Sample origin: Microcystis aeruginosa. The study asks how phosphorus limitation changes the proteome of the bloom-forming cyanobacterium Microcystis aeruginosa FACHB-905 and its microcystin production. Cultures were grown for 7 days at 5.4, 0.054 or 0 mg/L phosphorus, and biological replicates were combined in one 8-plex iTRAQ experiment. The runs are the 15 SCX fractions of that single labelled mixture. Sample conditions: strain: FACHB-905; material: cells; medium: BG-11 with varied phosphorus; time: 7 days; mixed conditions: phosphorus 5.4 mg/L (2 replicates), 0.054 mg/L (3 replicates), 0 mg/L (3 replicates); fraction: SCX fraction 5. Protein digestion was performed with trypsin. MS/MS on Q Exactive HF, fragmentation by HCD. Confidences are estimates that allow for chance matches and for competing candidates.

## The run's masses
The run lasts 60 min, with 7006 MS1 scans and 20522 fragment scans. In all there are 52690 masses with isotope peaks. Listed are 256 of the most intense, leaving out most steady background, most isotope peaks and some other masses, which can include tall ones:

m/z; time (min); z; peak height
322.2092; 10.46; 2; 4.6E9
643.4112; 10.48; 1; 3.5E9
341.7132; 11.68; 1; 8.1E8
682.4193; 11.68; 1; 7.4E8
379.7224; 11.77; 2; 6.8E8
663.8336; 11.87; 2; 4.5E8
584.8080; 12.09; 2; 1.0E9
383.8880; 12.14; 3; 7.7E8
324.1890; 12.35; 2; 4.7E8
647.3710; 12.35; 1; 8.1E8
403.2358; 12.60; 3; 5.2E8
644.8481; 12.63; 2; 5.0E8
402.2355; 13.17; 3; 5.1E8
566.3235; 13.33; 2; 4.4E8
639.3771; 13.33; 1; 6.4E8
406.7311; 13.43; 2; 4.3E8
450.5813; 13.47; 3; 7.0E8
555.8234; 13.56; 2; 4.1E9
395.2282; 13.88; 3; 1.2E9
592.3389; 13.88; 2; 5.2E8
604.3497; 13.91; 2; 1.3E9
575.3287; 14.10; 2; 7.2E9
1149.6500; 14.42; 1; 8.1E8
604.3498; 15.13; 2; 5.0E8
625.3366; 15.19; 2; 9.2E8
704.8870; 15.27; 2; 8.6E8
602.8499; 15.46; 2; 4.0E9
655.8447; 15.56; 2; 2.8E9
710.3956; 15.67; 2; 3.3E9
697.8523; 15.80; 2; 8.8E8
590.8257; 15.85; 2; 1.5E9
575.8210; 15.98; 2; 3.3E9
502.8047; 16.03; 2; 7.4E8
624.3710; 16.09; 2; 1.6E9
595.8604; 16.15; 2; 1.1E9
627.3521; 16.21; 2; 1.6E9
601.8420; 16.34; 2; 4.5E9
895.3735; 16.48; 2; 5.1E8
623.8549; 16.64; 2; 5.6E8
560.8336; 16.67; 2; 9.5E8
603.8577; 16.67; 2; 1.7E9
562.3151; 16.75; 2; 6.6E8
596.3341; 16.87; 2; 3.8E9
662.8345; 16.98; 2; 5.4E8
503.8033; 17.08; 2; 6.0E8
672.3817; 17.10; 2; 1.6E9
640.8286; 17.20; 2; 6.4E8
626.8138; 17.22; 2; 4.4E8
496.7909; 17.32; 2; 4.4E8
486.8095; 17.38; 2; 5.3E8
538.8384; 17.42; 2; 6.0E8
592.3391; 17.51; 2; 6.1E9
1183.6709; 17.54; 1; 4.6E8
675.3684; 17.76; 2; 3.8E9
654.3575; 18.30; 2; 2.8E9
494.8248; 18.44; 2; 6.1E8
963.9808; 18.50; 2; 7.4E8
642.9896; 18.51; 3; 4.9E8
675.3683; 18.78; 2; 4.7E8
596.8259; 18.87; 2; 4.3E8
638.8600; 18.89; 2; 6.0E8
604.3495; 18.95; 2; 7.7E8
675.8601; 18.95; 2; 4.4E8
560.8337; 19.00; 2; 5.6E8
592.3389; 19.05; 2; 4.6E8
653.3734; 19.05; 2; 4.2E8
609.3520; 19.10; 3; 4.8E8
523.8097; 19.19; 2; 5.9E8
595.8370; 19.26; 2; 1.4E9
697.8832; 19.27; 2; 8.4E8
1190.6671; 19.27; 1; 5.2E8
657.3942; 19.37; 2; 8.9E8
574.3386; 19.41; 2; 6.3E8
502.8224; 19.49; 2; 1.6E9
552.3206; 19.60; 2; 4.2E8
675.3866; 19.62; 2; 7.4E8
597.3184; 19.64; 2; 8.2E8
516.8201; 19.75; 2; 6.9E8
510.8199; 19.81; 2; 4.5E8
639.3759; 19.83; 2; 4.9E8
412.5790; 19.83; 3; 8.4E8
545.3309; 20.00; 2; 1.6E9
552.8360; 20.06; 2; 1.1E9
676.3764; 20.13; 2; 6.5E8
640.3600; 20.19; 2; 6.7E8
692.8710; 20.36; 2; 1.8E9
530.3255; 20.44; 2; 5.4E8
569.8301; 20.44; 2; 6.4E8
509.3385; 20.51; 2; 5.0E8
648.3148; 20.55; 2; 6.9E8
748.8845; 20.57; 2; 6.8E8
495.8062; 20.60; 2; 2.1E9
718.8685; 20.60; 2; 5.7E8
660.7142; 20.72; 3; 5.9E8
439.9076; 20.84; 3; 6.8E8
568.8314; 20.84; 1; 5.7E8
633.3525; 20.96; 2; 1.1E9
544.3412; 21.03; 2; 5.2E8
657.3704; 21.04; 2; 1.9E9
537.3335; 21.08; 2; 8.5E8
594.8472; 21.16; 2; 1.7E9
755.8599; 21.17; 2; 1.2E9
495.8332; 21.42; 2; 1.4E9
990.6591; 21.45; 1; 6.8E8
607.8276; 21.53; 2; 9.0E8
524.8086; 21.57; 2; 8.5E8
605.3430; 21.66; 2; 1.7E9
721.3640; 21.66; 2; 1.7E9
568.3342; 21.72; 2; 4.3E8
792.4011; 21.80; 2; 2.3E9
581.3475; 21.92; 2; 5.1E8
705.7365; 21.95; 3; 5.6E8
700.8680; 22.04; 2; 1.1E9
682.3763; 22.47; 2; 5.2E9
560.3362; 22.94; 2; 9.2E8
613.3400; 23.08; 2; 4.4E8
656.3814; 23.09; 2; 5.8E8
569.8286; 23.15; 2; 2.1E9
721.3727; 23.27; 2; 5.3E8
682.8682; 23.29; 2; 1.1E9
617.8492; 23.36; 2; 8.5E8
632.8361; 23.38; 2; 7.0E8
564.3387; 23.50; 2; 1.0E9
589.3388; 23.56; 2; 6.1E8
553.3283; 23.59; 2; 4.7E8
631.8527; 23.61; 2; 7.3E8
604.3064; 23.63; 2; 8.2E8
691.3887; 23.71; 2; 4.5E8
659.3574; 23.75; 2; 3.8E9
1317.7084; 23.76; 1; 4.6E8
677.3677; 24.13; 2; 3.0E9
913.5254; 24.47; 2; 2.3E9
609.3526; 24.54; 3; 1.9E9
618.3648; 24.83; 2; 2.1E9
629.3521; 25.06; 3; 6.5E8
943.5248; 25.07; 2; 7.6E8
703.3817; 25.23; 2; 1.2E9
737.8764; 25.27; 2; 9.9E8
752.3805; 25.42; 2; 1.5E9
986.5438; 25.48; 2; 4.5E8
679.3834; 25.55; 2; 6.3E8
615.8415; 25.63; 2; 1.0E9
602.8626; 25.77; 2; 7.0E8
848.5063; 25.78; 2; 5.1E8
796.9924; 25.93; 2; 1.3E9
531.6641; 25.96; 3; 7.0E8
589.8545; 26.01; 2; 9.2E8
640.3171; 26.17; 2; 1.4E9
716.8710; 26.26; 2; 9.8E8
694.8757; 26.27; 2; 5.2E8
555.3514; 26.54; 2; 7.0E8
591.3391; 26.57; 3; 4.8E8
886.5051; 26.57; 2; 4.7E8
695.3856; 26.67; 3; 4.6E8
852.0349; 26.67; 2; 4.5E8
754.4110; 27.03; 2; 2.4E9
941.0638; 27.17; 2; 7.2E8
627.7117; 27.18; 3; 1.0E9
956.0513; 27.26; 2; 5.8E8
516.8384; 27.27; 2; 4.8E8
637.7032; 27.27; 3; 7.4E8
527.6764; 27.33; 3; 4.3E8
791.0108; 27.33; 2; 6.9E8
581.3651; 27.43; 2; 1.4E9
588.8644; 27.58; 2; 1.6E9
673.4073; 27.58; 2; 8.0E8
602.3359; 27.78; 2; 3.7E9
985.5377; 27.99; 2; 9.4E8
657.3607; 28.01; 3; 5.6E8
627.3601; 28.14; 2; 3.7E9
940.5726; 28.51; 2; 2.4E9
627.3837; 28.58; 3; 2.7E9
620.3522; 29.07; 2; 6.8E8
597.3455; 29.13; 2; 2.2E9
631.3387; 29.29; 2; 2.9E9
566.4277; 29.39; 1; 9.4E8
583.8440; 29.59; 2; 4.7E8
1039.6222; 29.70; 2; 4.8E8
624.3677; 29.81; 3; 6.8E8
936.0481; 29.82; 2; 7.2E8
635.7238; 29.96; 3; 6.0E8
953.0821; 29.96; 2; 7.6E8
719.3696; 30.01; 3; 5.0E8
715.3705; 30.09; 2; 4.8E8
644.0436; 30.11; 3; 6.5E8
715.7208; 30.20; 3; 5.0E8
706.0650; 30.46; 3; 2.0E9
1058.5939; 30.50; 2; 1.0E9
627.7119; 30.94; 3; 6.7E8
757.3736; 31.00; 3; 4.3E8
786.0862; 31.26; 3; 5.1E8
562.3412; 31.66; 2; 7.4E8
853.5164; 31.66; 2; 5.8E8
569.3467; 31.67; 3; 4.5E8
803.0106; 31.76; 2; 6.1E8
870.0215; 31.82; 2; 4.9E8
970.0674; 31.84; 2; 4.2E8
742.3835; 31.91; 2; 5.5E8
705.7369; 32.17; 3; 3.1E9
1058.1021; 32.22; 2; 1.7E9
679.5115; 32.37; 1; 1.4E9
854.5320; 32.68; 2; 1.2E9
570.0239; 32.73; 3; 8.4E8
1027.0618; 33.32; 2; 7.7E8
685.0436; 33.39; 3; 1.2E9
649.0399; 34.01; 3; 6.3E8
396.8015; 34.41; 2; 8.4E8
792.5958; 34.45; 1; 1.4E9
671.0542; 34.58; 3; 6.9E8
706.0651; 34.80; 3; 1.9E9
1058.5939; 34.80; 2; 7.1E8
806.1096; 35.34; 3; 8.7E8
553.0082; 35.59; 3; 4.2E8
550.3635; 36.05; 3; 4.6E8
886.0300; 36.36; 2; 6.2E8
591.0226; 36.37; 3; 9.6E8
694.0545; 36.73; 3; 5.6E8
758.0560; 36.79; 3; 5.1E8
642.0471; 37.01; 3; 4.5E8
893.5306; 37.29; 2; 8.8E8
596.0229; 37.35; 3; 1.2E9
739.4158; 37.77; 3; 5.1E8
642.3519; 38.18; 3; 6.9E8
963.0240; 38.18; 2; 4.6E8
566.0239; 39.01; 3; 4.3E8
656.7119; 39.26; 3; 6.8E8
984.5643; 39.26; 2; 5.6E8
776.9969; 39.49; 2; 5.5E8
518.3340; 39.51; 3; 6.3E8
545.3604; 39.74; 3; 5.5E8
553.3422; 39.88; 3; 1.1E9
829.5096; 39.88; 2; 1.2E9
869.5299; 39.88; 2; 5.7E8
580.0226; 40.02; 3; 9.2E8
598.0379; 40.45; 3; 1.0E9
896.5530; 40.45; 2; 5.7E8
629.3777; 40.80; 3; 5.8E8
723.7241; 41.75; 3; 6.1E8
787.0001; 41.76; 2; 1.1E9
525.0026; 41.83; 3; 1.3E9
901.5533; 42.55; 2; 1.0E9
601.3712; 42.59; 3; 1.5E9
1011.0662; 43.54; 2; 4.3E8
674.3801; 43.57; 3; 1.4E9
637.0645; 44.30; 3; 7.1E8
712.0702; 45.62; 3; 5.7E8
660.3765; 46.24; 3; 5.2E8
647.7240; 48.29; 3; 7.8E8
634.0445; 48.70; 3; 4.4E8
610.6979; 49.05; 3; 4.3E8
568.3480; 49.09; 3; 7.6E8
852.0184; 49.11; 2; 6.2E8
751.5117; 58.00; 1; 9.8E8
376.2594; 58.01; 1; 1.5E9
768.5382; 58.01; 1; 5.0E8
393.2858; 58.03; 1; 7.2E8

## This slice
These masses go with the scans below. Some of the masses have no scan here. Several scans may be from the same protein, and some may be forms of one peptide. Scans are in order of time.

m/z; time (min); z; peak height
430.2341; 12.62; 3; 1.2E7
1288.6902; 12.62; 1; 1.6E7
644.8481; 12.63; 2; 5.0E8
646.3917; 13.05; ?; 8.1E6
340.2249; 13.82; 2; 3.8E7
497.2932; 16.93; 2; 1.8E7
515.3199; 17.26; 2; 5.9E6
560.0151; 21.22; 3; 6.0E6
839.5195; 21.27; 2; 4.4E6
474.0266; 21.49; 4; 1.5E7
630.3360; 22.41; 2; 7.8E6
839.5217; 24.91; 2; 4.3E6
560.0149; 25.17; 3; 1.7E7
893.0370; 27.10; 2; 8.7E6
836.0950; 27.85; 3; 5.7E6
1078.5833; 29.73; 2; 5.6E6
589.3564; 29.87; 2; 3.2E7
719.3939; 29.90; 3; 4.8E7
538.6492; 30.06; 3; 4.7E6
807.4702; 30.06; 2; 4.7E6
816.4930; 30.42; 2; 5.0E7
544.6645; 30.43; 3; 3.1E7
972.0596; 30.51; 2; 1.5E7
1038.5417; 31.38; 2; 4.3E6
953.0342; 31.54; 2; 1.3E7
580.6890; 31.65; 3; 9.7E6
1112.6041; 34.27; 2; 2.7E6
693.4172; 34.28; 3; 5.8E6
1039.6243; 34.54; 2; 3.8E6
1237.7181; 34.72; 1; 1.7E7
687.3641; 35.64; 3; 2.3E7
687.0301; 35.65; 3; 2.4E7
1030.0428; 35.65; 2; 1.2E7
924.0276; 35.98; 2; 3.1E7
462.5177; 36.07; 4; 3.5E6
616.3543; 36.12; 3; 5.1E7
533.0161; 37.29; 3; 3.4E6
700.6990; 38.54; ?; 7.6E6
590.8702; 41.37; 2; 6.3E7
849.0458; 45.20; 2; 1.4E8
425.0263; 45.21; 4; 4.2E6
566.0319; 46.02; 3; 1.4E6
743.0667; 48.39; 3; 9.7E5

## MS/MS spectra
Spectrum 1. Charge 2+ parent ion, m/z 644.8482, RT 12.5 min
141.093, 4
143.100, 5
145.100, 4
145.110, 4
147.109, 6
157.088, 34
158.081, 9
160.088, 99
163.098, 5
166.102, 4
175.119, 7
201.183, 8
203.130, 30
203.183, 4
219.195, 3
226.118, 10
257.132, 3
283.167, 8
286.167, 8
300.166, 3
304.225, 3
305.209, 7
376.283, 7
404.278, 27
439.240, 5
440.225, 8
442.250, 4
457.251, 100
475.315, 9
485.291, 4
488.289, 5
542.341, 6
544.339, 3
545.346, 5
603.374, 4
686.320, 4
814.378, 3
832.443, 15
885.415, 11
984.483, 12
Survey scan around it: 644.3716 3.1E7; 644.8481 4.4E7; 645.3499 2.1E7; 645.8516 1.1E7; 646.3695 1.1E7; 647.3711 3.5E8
Fragment matches:
mz,ion
175.119,y1
376.283,a1
404.278,b1
439.240,y4-H2O
440.225,y4-NH3
457.251,y4
475.315,b2
603.374,b3
686.320,y7
814.378,y8
832.443,b6
885.415,y9
Rank 1: [iTRAQ8plex]-VAQGGDPQGR
Match probability: 0.99
Not ruled out: -
Protein: Peptidyl-prolyl cis-trans isomerase (ppiB, B0JTK1)

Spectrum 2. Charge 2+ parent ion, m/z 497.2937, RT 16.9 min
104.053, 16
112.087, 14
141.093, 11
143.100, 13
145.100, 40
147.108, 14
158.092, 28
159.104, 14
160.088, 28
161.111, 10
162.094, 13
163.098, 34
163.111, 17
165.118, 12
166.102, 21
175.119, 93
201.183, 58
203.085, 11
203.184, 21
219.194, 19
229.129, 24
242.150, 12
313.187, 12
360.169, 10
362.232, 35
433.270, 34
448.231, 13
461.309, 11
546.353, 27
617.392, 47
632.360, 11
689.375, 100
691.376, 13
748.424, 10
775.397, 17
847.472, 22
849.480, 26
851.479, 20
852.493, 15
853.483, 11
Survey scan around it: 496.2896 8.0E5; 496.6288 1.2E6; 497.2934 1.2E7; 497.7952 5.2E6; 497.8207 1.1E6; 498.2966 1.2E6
Fragment matches:
mz,ion
104.053,Imm-M
112.087,Imm-R-NH3
158.092,y1-NH3
175.119,y1
229.129,y2-NH3
360.169,y3-NH3
362.232,b1
433.270,b2
448.231,y4
546.353,b3
617.392,b4
632.360,y6
748.424,b5
Rank 1: [iTRAQ8plex]-GAIAMAR
Match probability: 0.99
Not ruled out: -
Protein: Peptidyl-prolyl cis-trans isomerase (ppiB, B0JTK1)

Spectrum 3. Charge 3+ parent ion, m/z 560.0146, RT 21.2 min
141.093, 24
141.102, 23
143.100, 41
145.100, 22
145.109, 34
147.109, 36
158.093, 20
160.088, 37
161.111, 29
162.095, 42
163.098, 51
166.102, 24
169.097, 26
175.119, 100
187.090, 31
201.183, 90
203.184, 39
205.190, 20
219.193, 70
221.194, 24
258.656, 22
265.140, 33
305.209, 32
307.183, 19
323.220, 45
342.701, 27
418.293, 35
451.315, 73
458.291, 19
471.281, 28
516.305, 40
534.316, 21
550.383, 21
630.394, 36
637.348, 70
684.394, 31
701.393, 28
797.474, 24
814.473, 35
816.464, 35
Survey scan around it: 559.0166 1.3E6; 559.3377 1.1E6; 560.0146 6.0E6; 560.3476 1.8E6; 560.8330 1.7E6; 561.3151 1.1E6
Fragment matches:
mz,ion
451.315,y1
516.305,b2-H2O
534.316,b2
550.383,y2
684.394,b4-H2O
797.474,b5-H2O
Rank 1: [iTRAQ8plex]-TQPALIAEVK[iTRAQ8plex]
Match probability: 0.90
Not ruled out: -
Protein: Indole-3-glycerol phosphate synthase (trpC, B0JTM2)

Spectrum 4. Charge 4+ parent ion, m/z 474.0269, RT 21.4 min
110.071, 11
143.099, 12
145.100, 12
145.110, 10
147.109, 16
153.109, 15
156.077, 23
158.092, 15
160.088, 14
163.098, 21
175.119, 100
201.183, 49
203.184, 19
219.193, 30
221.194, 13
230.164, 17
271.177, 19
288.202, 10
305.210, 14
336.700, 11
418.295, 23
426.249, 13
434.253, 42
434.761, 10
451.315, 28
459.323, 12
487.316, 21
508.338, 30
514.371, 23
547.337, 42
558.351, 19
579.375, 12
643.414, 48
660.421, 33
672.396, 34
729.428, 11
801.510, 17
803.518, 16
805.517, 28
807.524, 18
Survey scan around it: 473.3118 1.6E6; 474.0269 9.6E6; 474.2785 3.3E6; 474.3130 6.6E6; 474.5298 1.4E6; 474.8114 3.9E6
Fragment matches: -
Rank 1: no reliable match

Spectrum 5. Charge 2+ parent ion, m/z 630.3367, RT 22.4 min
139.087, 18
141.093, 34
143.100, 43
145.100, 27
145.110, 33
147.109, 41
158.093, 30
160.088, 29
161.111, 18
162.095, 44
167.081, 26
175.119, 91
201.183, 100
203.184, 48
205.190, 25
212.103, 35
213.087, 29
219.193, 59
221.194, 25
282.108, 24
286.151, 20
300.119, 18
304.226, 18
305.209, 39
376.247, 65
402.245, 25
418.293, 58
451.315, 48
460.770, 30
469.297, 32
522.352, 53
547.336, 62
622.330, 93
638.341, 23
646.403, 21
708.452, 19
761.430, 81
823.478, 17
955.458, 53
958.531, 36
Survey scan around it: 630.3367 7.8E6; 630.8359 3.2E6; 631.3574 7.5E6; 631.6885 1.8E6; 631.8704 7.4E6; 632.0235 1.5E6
Fragment matches:
mz,ion
158.093,y1-NH3
175.119,y1
286.151,y3-NH3
376.247,b1
402.245,y4
622.330,y6
638.341,b3
Rank 1: [iTRAQ8plex]-AFDYGVGAR
Match probability: 0.99
Not ruled out: -
Protein: FkbM family methyltransferase (MAE_62430, B0JL66)

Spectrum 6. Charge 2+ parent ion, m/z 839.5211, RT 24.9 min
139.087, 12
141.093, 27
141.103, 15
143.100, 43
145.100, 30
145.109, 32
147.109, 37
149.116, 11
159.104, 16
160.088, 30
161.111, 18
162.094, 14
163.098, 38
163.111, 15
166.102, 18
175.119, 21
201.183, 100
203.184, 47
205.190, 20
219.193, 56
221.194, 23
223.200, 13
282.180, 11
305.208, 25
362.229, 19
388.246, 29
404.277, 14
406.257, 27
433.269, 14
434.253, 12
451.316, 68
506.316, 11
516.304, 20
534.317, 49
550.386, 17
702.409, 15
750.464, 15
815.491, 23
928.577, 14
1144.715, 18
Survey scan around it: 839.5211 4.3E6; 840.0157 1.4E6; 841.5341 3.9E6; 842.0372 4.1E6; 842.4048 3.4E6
Same neutral mass as scan 3, in a different charge state, but 4 min later. Shared peaks include scan 3's b2, y1 and y2.
Fragment matches:
mz,ion
282.180,int. PAL
406.257,b1
451.316,y1
506.316,a2
516.304,b2-H2O
534.317,b2
550.386,y2
702.409,b4
750.464,y4
815.491,b5
928.577,b6
1144.715,y8
Rank 1: [iTRAQ8plex]-TQPALIAEVK[iTRAQ8plex]
Match probability: 0.99
Not ruled out: -
Protein: Indole-3-glycerol phosphate synthase (trpC, B0JTM2)

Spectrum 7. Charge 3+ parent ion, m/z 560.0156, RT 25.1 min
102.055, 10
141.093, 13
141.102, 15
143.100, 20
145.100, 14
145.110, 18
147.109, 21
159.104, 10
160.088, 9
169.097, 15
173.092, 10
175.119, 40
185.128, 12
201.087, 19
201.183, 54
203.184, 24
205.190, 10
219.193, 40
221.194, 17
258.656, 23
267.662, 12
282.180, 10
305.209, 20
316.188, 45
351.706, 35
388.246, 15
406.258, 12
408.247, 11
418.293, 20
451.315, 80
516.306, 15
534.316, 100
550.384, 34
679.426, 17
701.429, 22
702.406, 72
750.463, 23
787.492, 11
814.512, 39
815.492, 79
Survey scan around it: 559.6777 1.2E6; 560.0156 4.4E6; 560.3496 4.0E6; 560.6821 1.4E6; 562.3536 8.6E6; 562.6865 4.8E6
The same neutral mass as scan 6, at another charge and at about the same time. Recurring here: scan 6's b1, b2, b4, b5, y1, y2 and y4.
Fragment matches:
mz,ion
102.055,Imm-E
141.102,int. PA-CO
169.097,int. PA
173.092,int. AE-CO
185.128,int. AL
201.087,int. AE
282.180,int. PAL
305.209,tag ion
406.258,b1
451.315,y1
516.306,b2-H2O
534.316,b2
550.384,y2
679.426,y3
702.406,b4
750.463,y4
787.492,a5
815.492,b5
Rank 1: [iTRAQ8plex]-TQPALIAEVK[iTRAQ8plex]
Match probability: 0.99
Not ruled out: -
Protein: Indole-3-glycerol phosphate synthase (trpC, B0JTM2)

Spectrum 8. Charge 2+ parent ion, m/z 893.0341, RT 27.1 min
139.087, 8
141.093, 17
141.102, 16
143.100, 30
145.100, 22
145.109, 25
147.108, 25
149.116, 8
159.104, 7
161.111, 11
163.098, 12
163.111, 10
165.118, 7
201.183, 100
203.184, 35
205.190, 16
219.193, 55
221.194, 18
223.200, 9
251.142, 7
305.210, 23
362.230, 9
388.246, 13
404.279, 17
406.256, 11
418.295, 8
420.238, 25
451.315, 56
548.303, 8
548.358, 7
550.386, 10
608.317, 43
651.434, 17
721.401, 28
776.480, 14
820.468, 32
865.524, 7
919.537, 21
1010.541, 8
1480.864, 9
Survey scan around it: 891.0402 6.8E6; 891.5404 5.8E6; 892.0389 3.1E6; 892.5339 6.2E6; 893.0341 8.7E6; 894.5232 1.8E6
Fragment matches:
mz,ion
305.210,tag ion
406.256,b1
451.315,y1
550.386,y2
608.317,b3
651.434,y3
721.401,b4
820.468,b5
865.524,y5
919.537,b6
Rank 1: [iTRAQ8plex]-TSDLVVVDTVK[iTRAQ8plex] picked at isotope +1
Match probability: 0.99
Not ruled out: -
Protein: Periplasmic carboxyl-terminal protease (MAE_46780, B0JUQ2)

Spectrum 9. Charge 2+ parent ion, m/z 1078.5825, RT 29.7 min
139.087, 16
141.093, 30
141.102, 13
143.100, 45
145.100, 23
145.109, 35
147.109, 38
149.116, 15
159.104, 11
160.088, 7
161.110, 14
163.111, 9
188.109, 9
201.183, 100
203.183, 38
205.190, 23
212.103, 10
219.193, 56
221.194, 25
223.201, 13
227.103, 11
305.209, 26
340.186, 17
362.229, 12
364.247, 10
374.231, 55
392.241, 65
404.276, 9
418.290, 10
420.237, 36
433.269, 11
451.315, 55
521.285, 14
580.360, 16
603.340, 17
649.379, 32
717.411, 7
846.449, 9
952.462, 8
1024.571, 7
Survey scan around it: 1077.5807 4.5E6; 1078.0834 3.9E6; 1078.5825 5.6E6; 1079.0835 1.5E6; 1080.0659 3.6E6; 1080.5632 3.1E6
Fragment matches:
mz,ion
305.209,tag ion
392.241,a1
420.237,b1
451.315,y1
521.285,b2
580.360,y2
717.411,b4
846.449,b5
Rank 1: [iTRAQ8plex]-DTPVELEFNQVEK[iTRAQ8plex]
Match probability: 0.99
Not ruled out: -
Protein: Transcription termination/antitermination protein NusG (nusG, B0JNQ3)

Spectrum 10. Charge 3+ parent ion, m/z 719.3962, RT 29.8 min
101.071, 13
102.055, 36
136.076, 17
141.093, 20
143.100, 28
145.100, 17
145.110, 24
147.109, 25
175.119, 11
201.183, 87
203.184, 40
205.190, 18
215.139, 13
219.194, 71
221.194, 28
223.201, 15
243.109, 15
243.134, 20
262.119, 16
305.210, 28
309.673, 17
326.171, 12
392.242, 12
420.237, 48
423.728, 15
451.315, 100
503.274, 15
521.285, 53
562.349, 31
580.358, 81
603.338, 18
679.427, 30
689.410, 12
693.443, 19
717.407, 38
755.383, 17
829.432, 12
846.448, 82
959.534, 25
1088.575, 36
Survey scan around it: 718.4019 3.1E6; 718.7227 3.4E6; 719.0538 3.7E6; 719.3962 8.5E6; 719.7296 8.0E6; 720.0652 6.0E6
Same neutral mass as scan 9, at another charge and at about the same time. Recurring here: scan 9's b1, b2, b4, b5, y1 and y2.
Fragment matches:
mz,ion
101.071,Imm-Q
102.055,Imm-E
215.139,int. EL-CO
243.109,int. NQ
243.134,int. EL
262.119,int. FN
305.210,tag ion
326.171,int. PVE
392.242,a1
420.237,b1
451.315,y1
503.274,b2-H2O
521.285,b2
562.349,y2-H2O
580.358,y2
679.427,y3
689.410,a4
717.407,b4
846.448,b5
959.534,b6
1088.575,b7
Rank 1: [iTRAQ8plex]-DTPVELEFNQVEK[iTRAQ8plex]
Match probability: 0.99
Not ruled out: -
Protein: Transcription termination/antitermination protein NusG (nusG, B0JNQ3)

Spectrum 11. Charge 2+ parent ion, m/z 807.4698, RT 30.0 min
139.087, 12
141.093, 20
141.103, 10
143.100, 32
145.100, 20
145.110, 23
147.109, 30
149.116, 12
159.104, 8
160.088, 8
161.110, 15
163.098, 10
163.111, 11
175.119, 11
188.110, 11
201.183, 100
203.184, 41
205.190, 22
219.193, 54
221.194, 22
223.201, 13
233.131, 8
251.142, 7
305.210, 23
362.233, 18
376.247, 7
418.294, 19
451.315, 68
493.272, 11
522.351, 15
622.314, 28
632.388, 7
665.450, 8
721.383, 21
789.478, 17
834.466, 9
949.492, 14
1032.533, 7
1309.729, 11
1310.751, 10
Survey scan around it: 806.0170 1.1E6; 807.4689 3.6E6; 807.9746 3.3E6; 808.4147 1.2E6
Fragment matches:
mz,ion
305.210,tag ion
362.233,b1
451.315,y1
493.272,b2
622.314,b3
665.450,y3
721.383,b4
834.466,b5
949.492,b6
1032.533,b7-H2O
Rank 1: [iTRAQ8plex]-GMEVIDTIK[iTRAQ8plex]
Match probability: 0.99
Not ruled out: -
Protein: Peptidyl-prolyl cis-trans isomerase (ppiB, B0JTK1)

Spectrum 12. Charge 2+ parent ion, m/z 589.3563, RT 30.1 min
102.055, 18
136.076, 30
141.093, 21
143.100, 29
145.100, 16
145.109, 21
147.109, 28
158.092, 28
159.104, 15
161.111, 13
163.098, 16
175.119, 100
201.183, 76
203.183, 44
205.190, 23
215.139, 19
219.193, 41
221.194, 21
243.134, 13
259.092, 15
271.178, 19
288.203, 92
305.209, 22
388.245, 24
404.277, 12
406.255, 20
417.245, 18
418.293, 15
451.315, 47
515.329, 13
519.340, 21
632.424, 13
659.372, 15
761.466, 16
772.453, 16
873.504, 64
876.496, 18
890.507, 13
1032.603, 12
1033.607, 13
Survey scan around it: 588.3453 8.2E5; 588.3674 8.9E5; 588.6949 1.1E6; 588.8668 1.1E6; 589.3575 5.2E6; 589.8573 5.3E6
Fragment matches:
mz,ion
102.055,Imm-E
158.092,y1-NH3
175.119,y1
271.178,y2-NH3
288.203,y2
305.209,tag ion
406.255,b1
417.245,y3
519.340,b2
632.424,b3
659.372,y5
761.466,b4
772.453,y6
890.507,b5
Rank 1: [iTRAQ8plex]-TILEELR
Match probability: 0.99
Not ruled out: -
Protein: ABC-transporter ATP-binding protein (MAE_53610, B0JYE5)

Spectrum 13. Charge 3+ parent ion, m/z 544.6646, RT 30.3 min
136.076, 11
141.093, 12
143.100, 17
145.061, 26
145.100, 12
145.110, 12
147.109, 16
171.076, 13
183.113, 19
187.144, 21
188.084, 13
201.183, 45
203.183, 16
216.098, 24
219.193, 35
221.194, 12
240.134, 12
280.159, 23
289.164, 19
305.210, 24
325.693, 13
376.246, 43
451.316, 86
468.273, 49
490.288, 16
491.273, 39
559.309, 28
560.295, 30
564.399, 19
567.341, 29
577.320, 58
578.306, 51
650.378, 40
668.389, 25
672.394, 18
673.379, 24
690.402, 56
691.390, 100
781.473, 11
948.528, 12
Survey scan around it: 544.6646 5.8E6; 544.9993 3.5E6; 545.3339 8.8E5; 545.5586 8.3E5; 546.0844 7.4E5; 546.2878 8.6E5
Fragment matches:
mz,ion
136.076,Imm-Y
305.210,tag ion
451.316,y1
468.273,b1
564.399,y2
567.341,b2
650.378,b3-H2O
668.389,b3
781.473,b4
Rank 1: [iTRAQ8plex]-YVTLADTIK[iTRAQ8plex]
Match probability: 0.99
Not ruled out: -
Protein: ATP synthase subunit beta (atpD, B0JFM7)

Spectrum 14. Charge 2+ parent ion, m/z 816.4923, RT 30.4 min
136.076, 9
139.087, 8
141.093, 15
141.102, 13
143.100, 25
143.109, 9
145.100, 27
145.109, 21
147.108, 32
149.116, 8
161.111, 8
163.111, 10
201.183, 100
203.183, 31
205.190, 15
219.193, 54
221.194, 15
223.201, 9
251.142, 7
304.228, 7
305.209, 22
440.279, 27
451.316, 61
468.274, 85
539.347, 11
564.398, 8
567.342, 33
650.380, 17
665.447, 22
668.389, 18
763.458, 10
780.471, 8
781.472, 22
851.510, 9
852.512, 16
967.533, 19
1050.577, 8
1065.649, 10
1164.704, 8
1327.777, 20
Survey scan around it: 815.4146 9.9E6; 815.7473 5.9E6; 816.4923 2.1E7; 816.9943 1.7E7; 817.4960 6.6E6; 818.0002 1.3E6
Same neutral mass as scan 13, in a different charge state and at about the same time. The peaks in common include that scan's b1, b2, b3, b4, y1 and y2.
Fragment matches:
mz,ion
136.076,Imm-Y
305.209,tag ion
440.279,a1
451.316,y1
468.274,b1
539.347,a2
564.398,y2
567.342,b2
650.380,b3-H2O
665.447,y3
668.389,b3
763.458,b4-H2O
780.471,y4
781.472,b4
851.510,y5
852.512,b5
967.533,b6
1050.577,b7-H2O
1065.649,y7
1164.704,y8
Rank 1: [iTRAQ8plex]-YVTLADTIK[iTRAQ8plex]
Match probability: 0.99
Not ruled out: -
Protein: ATP synthase subunit beta (atpD, B0JFM7)

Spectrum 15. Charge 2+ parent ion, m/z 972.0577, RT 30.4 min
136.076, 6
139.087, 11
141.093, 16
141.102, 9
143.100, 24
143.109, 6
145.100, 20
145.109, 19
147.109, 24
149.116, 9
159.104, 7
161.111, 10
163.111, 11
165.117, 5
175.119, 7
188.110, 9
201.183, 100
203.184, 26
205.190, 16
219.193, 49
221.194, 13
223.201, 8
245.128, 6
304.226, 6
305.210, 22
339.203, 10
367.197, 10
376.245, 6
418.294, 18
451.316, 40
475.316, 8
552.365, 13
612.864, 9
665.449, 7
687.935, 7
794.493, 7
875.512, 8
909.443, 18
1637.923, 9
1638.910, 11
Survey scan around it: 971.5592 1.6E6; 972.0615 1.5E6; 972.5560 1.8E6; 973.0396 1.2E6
Fragment matches:
mz,ion
136.076,Imm-Y
418.294,b1
451.316,y1
475.316,b2
875.512,b6
Rank 1: [iTRAQ8plex]-LGLTADPDYLQK[iTRAQ8plex] picked at isotope +1
Match probability: 0.55
Not ruled out: something unlisted, probability 0.45
Protein: Cyanobacterial membrane protein, in cluster with PxcA (MAE_57850, B0JI45), if the peptide is right

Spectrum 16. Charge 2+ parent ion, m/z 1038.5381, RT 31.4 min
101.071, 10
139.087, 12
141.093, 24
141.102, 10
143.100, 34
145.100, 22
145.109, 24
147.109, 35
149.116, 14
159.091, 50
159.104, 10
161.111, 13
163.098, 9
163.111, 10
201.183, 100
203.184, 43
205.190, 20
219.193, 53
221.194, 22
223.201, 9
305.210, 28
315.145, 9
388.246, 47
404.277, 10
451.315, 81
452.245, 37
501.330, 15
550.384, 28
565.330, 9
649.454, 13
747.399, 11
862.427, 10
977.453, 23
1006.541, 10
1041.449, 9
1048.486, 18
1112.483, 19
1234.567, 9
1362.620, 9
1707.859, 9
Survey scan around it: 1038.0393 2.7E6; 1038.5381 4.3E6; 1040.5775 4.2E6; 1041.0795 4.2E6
Fragment matches:
mz,ion
101.071,Imm-Q
159.091,Imm-W
305.210,tag ion
451.315,y1
452.245,b1
501.330,b2-CH4SO
550.384,y2
565.330,b2
649.454,y3
747.399,b4-CH4SO
862.427,b5-CH4SO
977.453,b6-CH4SO
1041.449,b6
1048.486,b7-CH4SO
1112.483,b7
1234.567,b8-CH4SO
1362.620,b9-CH4SO
Rank 1: [iTRAQ8plex]-M[Oxidation]IMDDDAWQVVK[iTRAQ8plex] picked at isotope +1
Match probability: 0.98
Not ruled out: -
Protein: Transcription termination/antitermination protein NusG (nusG, B0JNQ3)

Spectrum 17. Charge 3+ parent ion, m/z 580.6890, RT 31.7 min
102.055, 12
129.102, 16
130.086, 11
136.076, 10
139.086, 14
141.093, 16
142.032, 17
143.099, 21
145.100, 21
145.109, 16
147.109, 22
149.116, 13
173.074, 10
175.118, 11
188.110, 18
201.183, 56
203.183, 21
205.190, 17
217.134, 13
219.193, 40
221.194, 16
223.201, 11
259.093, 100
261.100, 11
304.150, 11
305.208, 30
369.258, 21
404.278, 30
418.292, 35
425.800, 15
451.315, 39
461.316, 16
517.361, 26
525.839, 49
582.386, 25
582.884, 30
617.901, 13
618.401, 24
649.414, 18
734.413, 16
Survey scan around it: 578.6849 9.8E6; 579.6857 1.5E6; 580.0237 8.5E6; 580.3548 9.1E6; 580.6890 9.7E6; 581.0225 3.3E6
Fragment matches:
mz,ion
102.055,Imm-E
305.208,tag ion
404.278,b1
451.315,y1
517.361,b2
649.414,y3
734.413,b4
Rank 1: [iTRAQ8plex]-VIC[Carbamidomethyl]GILEPTK[iTRAQ8plex] picked at isotope +2
Match probability: 0.55
Not ruled out: something unlisted, probability 0.45
Protein: Polysaccharide export ABC-transporter ATP-binding subunit (MAE_42490, B0JSB3), if the peptide is right

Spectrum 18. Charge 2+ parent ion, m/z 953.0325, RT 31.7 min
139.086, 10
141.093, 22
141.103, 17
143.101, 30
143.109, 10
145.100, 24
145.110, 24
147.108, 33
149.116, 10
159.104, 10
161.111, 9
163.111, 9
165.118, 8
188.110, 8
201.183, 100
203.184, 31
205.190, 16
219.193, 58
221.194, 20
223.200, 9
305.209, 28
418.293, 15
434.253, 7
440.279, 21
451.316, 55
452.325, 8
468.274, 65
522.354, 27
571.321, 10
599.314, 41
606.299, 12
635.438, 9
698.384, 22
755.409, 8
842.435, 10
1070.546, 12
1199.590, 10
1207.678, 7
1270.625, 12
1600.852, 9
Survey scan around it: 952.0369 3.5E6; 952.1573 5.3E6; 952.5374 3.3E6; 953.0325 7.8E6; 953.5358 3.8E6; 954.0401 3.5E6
Fragment matches:
mz,ion
305.209,tag ion
440.279,a1
451.316,y1
468.274,b1
522.354,y2
571.321,a2
599.314,b2
635.438,y3
698.384,b3
755.409,b4
842.435,b5
1070.546,b7
1199.590,b8
1207.678,y9
1270.625,b9
Rank 1: [iTRAQ8plex]-YMVGSIDEAIAK[iTRAQ8plex]
Match probability: 0.99
Not ruled out: -
Protein: ATP synthase subunit beta (atpD, B0JFM7)

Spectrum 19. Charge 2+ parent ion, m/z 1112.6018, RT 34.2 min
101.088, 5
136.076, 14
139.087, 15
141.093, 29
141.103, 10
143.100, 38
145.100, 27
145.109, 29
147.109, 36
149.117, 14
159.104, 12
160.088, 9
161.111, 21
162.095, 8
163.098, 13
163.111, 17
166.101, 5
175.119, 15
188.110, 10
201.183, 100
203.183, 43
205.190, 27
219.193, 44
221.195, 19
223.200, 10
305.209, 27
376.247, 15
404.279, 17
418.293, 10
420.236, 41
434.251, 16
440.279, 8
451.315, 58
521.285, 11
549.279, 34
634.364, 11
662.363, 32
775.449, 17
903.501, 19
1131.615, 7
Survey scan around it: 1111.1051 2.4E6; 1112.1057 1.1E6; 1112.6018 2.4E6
Fragment matches:
mz,ion
136.076,Imm-Y
305.209,tag ion
420.236,b1
451.315,y1
521.285,a2
549.279,b2
634.364,a3
662.363,b3
775.449,b4
903.501,b5
1131.615,b7
Rank 1: [iTRAQ8plex]-DEIIQVEYDYTVK[iTRAQ8plex] picked at isotope +1
Match probability: 0.99
Not ruled out: -
Protein: FkbM family methyltransferase (MAE_62430, B0JL66)

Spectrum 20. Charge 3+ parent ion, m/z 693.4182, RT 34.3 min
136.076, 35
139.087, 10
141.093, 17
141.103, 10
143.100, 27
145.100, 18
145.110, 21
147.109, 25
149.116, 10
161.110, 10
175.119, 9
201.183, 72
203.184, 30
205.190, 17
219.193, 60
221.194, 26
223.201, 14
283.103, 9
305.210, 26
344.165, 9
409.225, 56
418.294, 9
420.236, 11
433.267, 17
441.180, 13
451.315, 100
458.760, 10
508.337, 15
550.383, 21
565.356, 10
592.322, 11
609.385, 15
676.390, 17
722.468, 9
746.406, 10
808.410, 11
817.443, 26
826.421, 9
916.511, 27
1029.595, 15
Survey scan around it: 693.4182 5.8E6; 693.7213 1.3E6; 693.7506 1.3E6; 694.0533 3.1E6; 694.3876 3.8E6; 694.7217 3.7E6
Fragment matches:
mz,ion
305.210,tag ion
433.267,b1
451.315,y1
550.383,y2
746.406,b5
817.443,b6
916.511,b7
1029.595,b8
Rank 1: [iTRAQ8plex]-QAGANAVLIGESLVK[iTRAQ8plex]
Match probability: 0.99
Not ruled out: -
Protein: Indole-3-glycerol phosphate synthase (trpC, B0JTM2)

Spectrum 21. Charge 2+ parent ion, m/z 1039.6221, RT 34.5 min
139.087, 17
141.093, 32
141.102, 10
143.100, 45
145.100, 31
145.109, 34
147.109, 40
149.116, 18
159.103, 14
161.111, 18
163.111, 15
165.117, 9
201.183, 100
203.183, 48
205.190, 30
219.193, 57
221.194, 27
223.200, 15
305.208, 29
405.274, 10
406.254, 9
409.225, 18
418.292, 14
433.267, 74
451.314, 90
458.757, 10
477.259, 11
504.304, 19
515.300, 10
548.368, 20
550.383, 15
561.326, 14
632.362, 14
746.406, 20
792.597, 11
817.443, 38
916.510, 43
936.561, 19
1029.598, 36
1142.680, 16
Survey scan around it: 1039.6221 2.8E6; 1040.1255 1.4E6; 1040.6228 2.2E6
Same neutral mass as scan 20, at another charge and at about the same time. The peaks in common include that scan's b1, b5, b6, b7, b8, y1 and y2.
Fragment matches:
mz,ion
305.208,tag ion
405.274,a1
433.267,b1
451.314,y1
504.304,b2
550.383,y2
561.326,b3
632.362,b4
746.406,b5
817.443,b6
916.510,b7
936.561,y6
1029.598,b8
1142.680,b9
Rank 1: [iTRAQ8plex]-QAGANAVLIGESLVK[iTRAQ8plex]
Match probability: 0.99
Not ruled out: -
Protein: Indole-3-glycerol phosphate synthase (trpC, B0JTM2)

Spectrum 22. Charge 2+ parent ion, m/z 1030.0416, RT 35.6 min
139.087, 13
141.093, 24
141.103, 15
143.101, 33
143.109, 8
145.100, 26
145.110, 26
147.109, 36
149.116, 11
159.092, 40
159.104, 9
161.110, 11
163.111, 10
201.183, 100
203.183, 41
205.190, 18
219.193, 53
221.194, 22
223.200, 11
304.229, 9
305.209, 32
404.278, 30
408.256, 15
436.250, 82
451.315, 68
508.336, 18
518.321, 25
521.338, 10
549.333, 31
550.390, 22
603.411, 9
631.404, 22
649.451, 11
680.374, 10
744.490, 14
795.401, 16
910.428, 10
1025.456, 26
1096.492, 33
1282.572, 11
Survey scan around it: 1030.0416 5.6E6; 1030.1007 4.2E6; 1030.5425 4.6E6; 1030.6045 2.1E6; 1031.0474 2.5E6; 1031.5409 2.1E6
Fragment matches:
mz,ion
159.092,Imm-W
305.209,tag ion
408.256,a1
436.250,b1
451.315,y1
521.338,a2
549.333,b2
649.451,y3
680.374,b3
795.401,b4
910.428,b5
1025.456,b6
1096.492,b7
1282.572,b8
Rank 1: [iTRAQ8plex]-MIMDDDAWQVVK[iTRAQ8plex]
Match probability: 0.99
Not ruled out: -
Protein: Transcription termination/antitermination protein NusG (nusG, B0JNQ3)

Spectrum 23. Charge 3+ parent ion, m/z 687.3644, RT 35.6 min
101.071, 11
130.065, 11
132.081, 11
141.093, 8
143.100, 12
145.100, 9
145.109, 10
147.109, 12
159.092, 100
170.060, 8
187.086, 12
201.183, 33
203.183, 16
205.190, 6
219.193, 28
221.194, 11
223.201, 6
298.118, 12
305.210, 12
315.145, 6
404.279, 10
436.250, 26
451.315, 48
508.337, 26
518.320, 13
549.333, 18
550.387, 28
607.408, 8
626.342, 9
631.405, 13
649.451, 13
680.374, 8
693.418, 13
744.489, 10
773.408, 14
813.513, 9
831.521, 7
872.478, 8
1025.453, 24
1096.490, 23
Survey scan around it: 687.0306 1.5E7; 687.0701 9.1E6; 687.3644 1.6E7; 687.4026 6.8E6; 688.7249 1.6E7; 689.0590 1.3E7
Fragment matches:
mz,ion
101.071,Imm-Q
159.092,Imm-W
305.210,tag ion
315.145,int. WQ
436.250,b1
451.315,y1
549.333,b2
550.387,y2
649.451,y3
680.374,b3
1025.453,b6
1096.490,b7
Rank 1: [iTRAQ8plex]-MIMDDDAWQVVK[iTRAQ8plex] picked at isotope +1
Match probability: 0.99
Not ruled out: -
Protein: Transcription termination/antitermination protein NusG (nusG, B0JNQ3)

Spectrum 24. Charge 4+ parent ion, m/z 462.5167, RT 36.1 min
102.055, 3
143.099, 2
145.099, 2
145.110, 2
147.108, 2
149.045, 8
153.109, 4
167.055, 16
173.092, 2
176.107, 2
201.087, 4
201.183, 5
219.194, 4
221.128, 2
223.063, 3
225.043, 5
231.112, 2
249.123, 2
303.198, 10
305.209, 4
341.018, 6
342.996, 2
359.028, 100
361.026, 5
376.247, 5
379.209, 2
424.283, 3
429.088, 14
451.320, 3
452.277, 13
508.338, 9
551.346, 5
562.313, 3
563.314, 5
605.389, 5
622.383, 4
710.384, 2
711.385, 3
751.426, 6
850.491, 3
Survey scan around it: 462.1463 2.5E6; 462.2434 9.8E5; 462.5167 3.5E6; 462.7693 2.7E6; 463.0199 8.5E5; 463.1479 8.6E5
Fragment matches:
mz,ion
102.055,Imm-E
303.198,y3++
305.209,tag ion
424.283,a1
451.320,y1
452.277,b1
508.338,y2
551.346,b2
605.389,y3
622.383,b3
751.426,b4
850.491,b5
Rank 1: [iTRAQ8plex]-FVAEVFTGSPGK[iTRAQ8plex]
Match probability: 0.99
Not ruled out: -
Protein: ATP synthase subunit beta (atpD, B0JFM7)

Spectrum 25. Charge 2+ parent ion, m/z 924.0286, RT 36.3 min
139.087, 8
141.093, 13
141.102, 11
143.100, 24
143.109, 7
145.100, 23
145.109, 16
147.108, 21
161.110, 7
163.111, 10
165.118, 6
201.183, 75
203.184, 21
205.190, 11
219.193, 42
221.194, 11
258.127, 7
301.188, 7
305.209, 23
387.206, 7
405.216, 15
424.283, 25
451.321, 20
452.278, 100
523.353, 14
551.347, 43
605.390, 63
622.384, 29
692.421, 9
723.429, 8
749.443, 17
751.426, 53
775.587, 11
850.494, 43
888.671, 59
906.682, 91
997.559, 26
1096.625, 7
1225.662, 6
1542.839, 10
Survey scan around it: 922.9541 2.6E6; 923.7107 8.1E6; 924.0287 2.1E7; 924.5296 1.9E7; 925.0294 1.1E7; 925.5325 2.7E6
Same neutral mass as scan 24, at another charge and at about the same time. Shared peaks include scan 24's b1, b2, b3, b4, b5, y1 and y3.
Fragment matches:
mz,ion
305.209,tag ion
424.283,a1
451.321,y1
452.278,b1
523.353,a2
551.347,b2
605.390,y3
622.384,b3
692.421,y4
723.429,a4
749.443,y5
751.426,b4
850.494,b5
997.559,b6
1096.625,y8
1225.662,y9
Rank 1: [iTRAQ8plex]-FVAEVFTGSPGK[iTRAQ8plex]
Match probability: 0.99
Not ruled out: -
Protein: ATP synthase subunit beta (atpD, B0JFM7)

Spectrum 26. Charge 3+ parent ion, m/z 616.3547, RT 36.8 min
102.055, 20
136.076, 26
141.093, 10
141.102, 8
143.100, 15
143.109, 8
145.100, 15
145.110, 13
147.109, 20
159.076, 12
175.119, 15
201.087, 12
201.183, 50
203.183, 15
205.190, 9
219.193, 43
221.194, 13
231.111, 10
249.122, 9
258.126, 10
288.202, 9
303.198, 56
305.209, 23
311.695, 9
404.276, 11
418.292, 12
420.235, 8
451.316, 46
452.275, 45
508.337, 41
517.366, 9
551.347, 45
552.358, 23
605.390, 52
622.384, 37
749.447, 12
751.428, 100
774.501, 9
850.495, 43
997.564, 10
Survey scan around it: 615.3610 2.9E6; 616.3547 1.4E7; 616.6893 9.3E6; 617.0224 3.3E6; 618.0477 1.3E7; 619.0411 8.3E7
Same neutral mass as scan 25, at another charge and at about the same time. Recurring here: that scan's b2, b3, b4, b5, b6, y1, y3 and y5.
Fragment matches:
mz,ion
102.055,Imm-E
159.076,int. TG
201.087,int. AE
231.111,int. FT-H2O
249.122,int. FT
303.198,y3++
305.209,tag ion
451.316,y1
452.275,b1
508.337,y2
551.347,b2
605.390,y3
622.384,b3
749.447,y5
751.428,b4
850.495,b5
997.564,b6
Rank 1: [iTRAQ8plex]-FVAEVFTGSPGK[iTRAQ8plex]
Match probability: 0.99
Not ruled out: -
Protein: ATP synthase subunit beta (atpD, B0JFM7)

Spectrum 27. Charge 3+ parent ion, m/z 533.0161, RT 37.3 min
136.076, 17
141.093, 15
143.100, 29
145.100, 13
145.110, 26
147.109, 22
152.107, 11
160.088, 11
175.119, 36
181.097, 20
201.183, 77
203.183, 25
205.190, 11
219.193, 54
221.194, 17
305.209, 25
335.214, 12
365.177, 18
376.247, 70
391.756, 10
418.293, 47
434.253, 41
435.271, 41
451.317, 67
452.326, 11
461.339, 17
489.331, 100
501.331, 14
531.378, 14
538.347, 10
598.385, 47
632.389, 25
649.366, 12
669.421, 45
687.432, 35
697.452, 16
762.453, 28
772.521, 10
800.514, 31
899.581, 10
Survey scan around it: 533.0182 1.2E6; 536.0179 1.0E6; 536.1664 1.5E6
Fragment matches: -
Rank 1: unknown

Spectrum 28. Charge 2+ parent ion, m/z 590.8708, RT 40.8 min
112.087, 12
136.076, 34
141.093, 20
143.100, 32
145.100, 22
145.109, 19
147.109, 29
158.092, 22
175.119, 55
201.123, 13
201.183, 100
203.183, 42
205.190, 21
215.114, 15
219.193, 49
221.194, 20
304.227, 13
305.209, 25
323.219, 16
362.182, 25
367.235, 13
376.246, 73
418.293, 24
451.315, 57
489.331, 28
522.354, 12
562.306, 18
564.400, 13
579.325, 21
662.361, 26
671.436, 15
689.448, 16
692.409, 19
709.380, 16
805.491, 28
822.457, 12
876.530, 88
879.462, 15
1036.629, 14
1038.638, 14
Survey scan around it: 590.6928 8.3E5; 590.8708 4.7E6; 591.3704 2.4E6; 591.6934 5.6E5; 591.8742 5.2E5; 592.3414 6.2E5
Fragment matches:
mz,ion
112.087,Imm-R-NH3
158.092,y1-NH3
175.119,y1
215.114,y2-NH3
362.182,y3-NH3
376.246,b1
489.331,b2
579.325,y5
671.436,b4-H2O
689.448,b4
692.409,y6
805.491,y7
Rank 1: [iTRAQ8plex]-ALLSIFGR
Match probability: 0.99
Not ruled out: -
Protein: Transcription termination/antitermination protein NusG (nusG, B0JNQ3)

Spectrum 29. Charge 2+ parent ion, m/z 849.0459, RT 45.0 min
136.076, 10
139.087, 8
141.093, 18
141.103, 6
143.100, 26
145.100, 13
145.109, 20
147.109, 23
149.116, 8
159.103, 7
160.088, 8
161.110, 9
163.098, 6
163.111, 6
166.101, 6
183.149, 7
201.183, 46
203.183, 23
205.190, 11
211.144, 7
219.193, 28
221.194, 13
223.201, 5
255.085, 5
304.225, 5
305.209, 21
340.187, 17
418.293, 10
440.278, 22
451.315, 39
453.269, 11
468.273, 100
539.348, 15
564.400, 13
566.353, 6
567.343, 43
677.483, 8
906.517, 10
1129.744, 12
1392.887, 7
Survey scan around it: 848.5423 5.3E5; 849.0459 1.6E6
Fragment matches:
mz,ion
136.076,Imm-Y
183.149,int. PL-CO
211.144,int. PL
305.209,tag ion
340.187,int. PLE
440.278,a1
451.315,y1
453.269,int. PLEI
468.273,b1
539.348,a2
564.400,y2
566.353,int. PLEIL
567.343,b2
677.483,y3
906.517,b5
1129.744,y7
Rank 1: [iTRAQ8plex]-YVPLEILLK[iTRAQ8plex] picked at isotope +1
Match probability: 0.99
Not ruled out: -
Protein: Peptidyl-prolyl cis-trans isomerase (ppiB, B0JTK1)

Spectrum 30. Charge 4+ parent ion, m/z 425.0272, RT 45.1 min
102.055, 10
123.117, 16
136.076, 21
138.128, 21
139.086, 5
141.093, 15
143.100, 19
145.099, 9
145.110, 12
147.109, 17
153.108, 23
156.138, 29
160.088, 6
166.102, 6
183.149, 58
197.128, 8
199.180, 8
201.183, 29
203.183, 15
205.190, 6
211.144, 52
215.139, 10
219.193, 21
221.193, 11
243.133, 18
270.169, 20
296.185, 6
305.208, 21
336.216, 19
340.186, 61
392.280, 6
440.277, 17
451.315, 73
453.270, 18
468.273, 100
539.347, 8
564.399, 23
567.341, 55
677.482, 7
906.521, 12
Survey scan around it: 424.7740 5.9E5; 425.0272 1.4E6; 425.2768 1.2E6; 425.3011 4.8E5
Fragment matches:
mz,ion
102.055,Imm-E
136.076,Imm-Y
340.186,int. PLE
440.277,a1
451.315,y1
453.270,int. PLEI
468.273,b1
539.347,a2
564.399,y2
567.341,b2
677.482,y3
906.521,b5
Rank 1: [iTRAQ8plex]-YVPLEILLK[iTRAQ8plex] picked at isotope +1
Match probability: 0.99
Not ruled out: -
Protein: Peptidyl-prolyl cis-trans isomerase (ppiB, B0JTK1)

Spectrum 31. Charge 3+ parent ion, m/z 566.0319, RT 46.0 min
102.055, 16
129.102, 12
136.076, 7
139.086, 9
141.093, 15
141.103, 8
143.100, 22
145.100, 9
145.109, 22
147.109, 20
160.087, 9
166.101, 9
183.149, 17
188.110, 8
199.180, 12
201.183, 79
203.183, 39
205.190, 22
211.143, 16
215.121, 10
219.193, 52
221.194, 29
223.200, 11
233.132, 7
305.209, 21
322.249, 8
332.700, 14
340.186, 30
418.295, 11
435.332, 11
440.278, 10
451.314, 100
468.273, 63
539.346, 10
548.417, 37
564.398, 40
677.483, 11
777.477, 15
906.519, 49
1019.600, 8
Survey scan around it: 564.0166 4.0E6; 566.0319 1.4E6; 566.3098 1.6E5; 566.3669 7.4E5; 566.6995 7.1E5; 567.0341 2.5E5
Fragment matches:
mz,ion
102.055,Imm-E
136.076,Imm-Y
305.209,tag ion
340.186,int. PLE
440.278,a1
451.314,y1
468.273,b1
539.346,a2
564.398,y2
677.483,y3
777.477,b4
906.519,b5
1019.600,b6
Rank 1: [iTRAQ8plex]-YVPLEILLK[iTRAQ8plex]
Match probability: 0.99
Not ruled out: -
Protein: Peptidyl-prolyl cis-trans isomerase (ppiB, B0JTK1)

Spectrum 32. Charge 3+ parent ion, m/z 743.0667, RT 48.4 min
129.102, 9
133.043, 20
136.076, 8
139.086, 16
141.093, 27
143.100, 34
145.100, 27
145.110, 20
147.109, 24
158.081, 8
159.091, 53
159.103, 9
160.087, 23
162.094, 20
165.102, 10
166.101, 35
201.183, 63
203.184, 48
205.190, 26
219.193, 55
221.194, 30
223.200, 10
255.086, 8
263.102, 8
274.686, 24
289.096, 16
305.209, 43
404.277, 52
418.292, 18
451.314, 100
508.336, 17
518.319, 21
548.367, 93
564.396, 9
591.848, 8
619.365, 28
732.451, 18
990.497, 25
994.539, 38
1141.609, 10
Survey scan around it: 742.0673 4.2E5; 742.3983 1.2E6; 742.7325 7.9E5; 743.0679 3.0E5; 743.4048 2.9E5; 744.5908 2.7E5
Fragment matches:
mz,ion
133.043,Imm-C(cam)
274.686,y2++
305.209,tag ion
404.277,b1
451.314,y1
518.319,b2
548.367,y2
619.365,b3
732.451,b4
994.539,b6
1141.609,b7
Rank 1: [iTRAQ8plex]-VNTLFDFFC[Carbamidomethyl]QTPK[iTRAQ8plex] picked at isotope +2
Match probability: 0.98
Not ruled out: -
Protein: Glutathione hydrolase proenzyme (ggt, B0JUA5)

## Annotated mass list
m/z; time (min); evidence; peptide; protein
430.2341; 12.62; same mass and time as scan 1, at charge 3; [iTRAQ8plex]-VAQGGDPQGR; ppiB
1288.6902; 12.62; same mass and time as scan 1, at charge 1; [iTRAQ8plex]-VAQGGDPQGR; ppiB
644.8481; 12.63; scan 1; [iTRAQ8plex]-VAQGGDPQGR; ppiB
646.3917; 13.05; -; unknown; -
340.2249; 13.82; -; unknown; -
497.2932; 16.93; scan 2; [iTRAQ8plex]-GAIAMAR; ppiB
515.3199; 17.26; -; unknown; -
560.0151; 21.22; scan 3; [iTRAQ8plex]-TQPALIAEVK[iTRAQ8plex]; trpC
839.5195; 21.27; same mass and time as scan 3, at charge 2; [iTRAQ8plex]-TQPALIAEVK[iTRAQ8plex]; trpC
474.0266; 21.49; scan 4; unknown; -
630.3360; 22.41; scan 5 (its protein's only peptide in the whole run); [iTRAQ8plex]-AFDYGVGAR; FkbM family methyltransferase (B0JL66) (rests on one peptide)
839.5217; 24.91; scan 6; [iTRAQ8plex]-TQPALIAEVK[iTRAQ8plex]; trpC
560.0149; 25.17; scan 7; [iTRAQ8plex]-TQPALIAEVK[iTRAQ8plex]; trpC
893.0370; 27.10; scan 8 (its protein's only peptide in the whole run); [iTRAQ8plex]-TSDLVVVDTVK[iTRAQ8plex] picked at isotope +1; Periplasmic carboxyl-terminal protease (B0JUQ2) (rests on one peptide)
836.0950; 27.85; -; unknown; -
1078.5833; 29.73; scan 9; [iTRAQ8plex]-DTPVELEFNQVEK[iTRAQ8plex]; nusG
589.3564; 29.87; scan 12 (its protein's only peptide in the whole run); [iTRAQ8plex]-TILEELR; ABC-transporter ATP-binding protein (B0JYE5) (rests on one peptide)
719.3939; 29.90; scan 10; [iTRAQ8plex]-DTPVELEFNQVEK[iTRAQ8plex]; nusG
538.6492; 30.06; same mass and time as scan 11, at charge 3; [iTRAQ8plex]-GMEVIDTIK[iTRAQ8plex]; ppiB
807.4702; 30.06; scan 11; [iTRAQ8plex]-GMEVIDTIK[iTRAQ8plex]; ppiB
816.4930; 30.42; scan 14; [iTRAQ8plex]-YVTLADTIK[iTRAQ8plex]; atpD
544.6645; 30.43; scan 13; [iTRAQ8plex]-YVTLADTIK[iTRAQ8plex]; atpD
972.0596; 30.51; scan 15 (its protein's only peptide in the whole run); [iTRAQ8plex]-LGLTADPDYLQK[iTRAQ8plex] picked at isotope +1 (uncertain); Cyanobacterial membrane protein, in cluster with PxcA (B0JI45), if the peptide is right (rests on one peptide)
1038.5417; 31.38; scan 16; [iTRAQ8plex]-M[Oxidation]IMDDDAWQVVK[iTRAQ8plex] picked at isotope +1; nusG
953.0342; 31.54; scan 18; [iTRAQ8plex]-YMVGSIDEAIAK[iTRAQ8plex]; atpD
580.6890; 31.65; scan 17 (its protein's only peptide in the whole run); [iTRAQ8plex]-VIC[Carbamidomethyl]GILEPTK[iTRAQ8plex] picked at isotope +2 (uncertain); Polysaccharide export ABC-transporter ATP-binding subunit (B0JSB3), if the peptide is right (rests on one peptide)
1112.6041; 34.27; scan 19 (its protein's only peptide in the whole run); [iTRAQ8plex]-DEIIQVEYDYTVK[iTRAQ8plex] picked at isotope +1; FkbM family methyltransferase (B0JL66) (rests on one peptide)
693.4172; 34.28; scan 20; [iTRAQ8plex]-QAGANAVLIGESLVK[iTRAQ8plex]; trpC
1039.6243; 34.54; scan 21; [iTRAQ8plex]-QAGANAVLIGESLVK[iTRAQ8plex]; trpC
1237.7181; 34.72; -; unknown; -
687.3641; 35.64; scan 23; [iTRAQ8plex]-MIMDDDAWQVVK[iTRAQ8plex] picked at isotope +1; nusG
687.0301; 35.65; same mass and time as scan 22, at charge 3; [iTRAQ8plex]-MIMDDDAWQVVK[iTRAQ8plex]; nusG
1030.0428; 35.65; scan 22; [iTRAQ8plex]-MIMDDDAWQVVK[iTRAQ8plex]; nusG
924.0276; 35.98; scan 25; [iTRAQ8plex]-FVAEVFTGSPGK[iTRAQ8plex]; atpD
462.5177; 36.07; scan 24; [iTRAQ8plex]-FVAEVFTGSPGK[iTRAQ8plex]; atpD
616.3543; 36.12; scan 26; [iTRAQ8plex]-FVAEVFTGSPGK[iTRAQ8plex]; atpD
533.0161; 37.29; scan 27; unknown; -
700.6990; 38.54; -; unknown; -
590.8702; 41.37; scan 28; [iTRAQ8plex]-ALLSIFGR; nusG
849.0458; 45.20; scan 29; [iTRAQ8plex]-YVPLEILLK[iTRAQ8plex] picked at isotope +1; ppiB
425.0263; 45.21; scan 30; [iTRAQ8plex]-YVPLEILLK[iTRAQ8plex] picked at isotope +1; ppiB
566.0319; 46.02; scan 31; [iTRAQ8plex]-YVPLEILLK[iTRAQ8plex]; ppiB
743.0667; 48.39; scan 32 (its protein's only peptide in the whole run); [iTRAQ8plex]-VNTLFDFFC[Carbamidomethyl]QTPK[iTRAQ8plex] picked at isotope +2; ggt (rests on one peptide)

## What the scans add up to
- Scans 1, 2, 11, 29, 30 and 31: 4 peptides of Peptidyl-prolyl cis-trans isomerase (ppiB, B0JTK1). These scans cover residues 116-125, 140-148, 177-183 and 217-225 of its 244 residues.
- Scans 3, 6, 7, 20 and 21: 2 peptides of Indole-3-glycerol phosphate synthase (trpC, B0JTM2). These scans cover residues 77-86 and 266-280 of its 296 residues.
- Scans 5 and 19: 2 peptides of FkbM family methyltransferase (MAE_62430, B0JL66). These scans cover residues 186-207 of its 323 residues.
- Scans 9, 10, 16, 22, 23 and 28: 3 peptides of Transcription termination/antitermination protein NusG (nusG, B0JNQ3). These scans cover residues 88-99 and 183-203 of its 205 residues.
- Scans 13, 14, 18, 24, 25 and 26: 3 peptides of ATP synthase subunit beta (atpD, B0JFM7). These scans cover residues 425-445 and 464-475 of its 482 residues.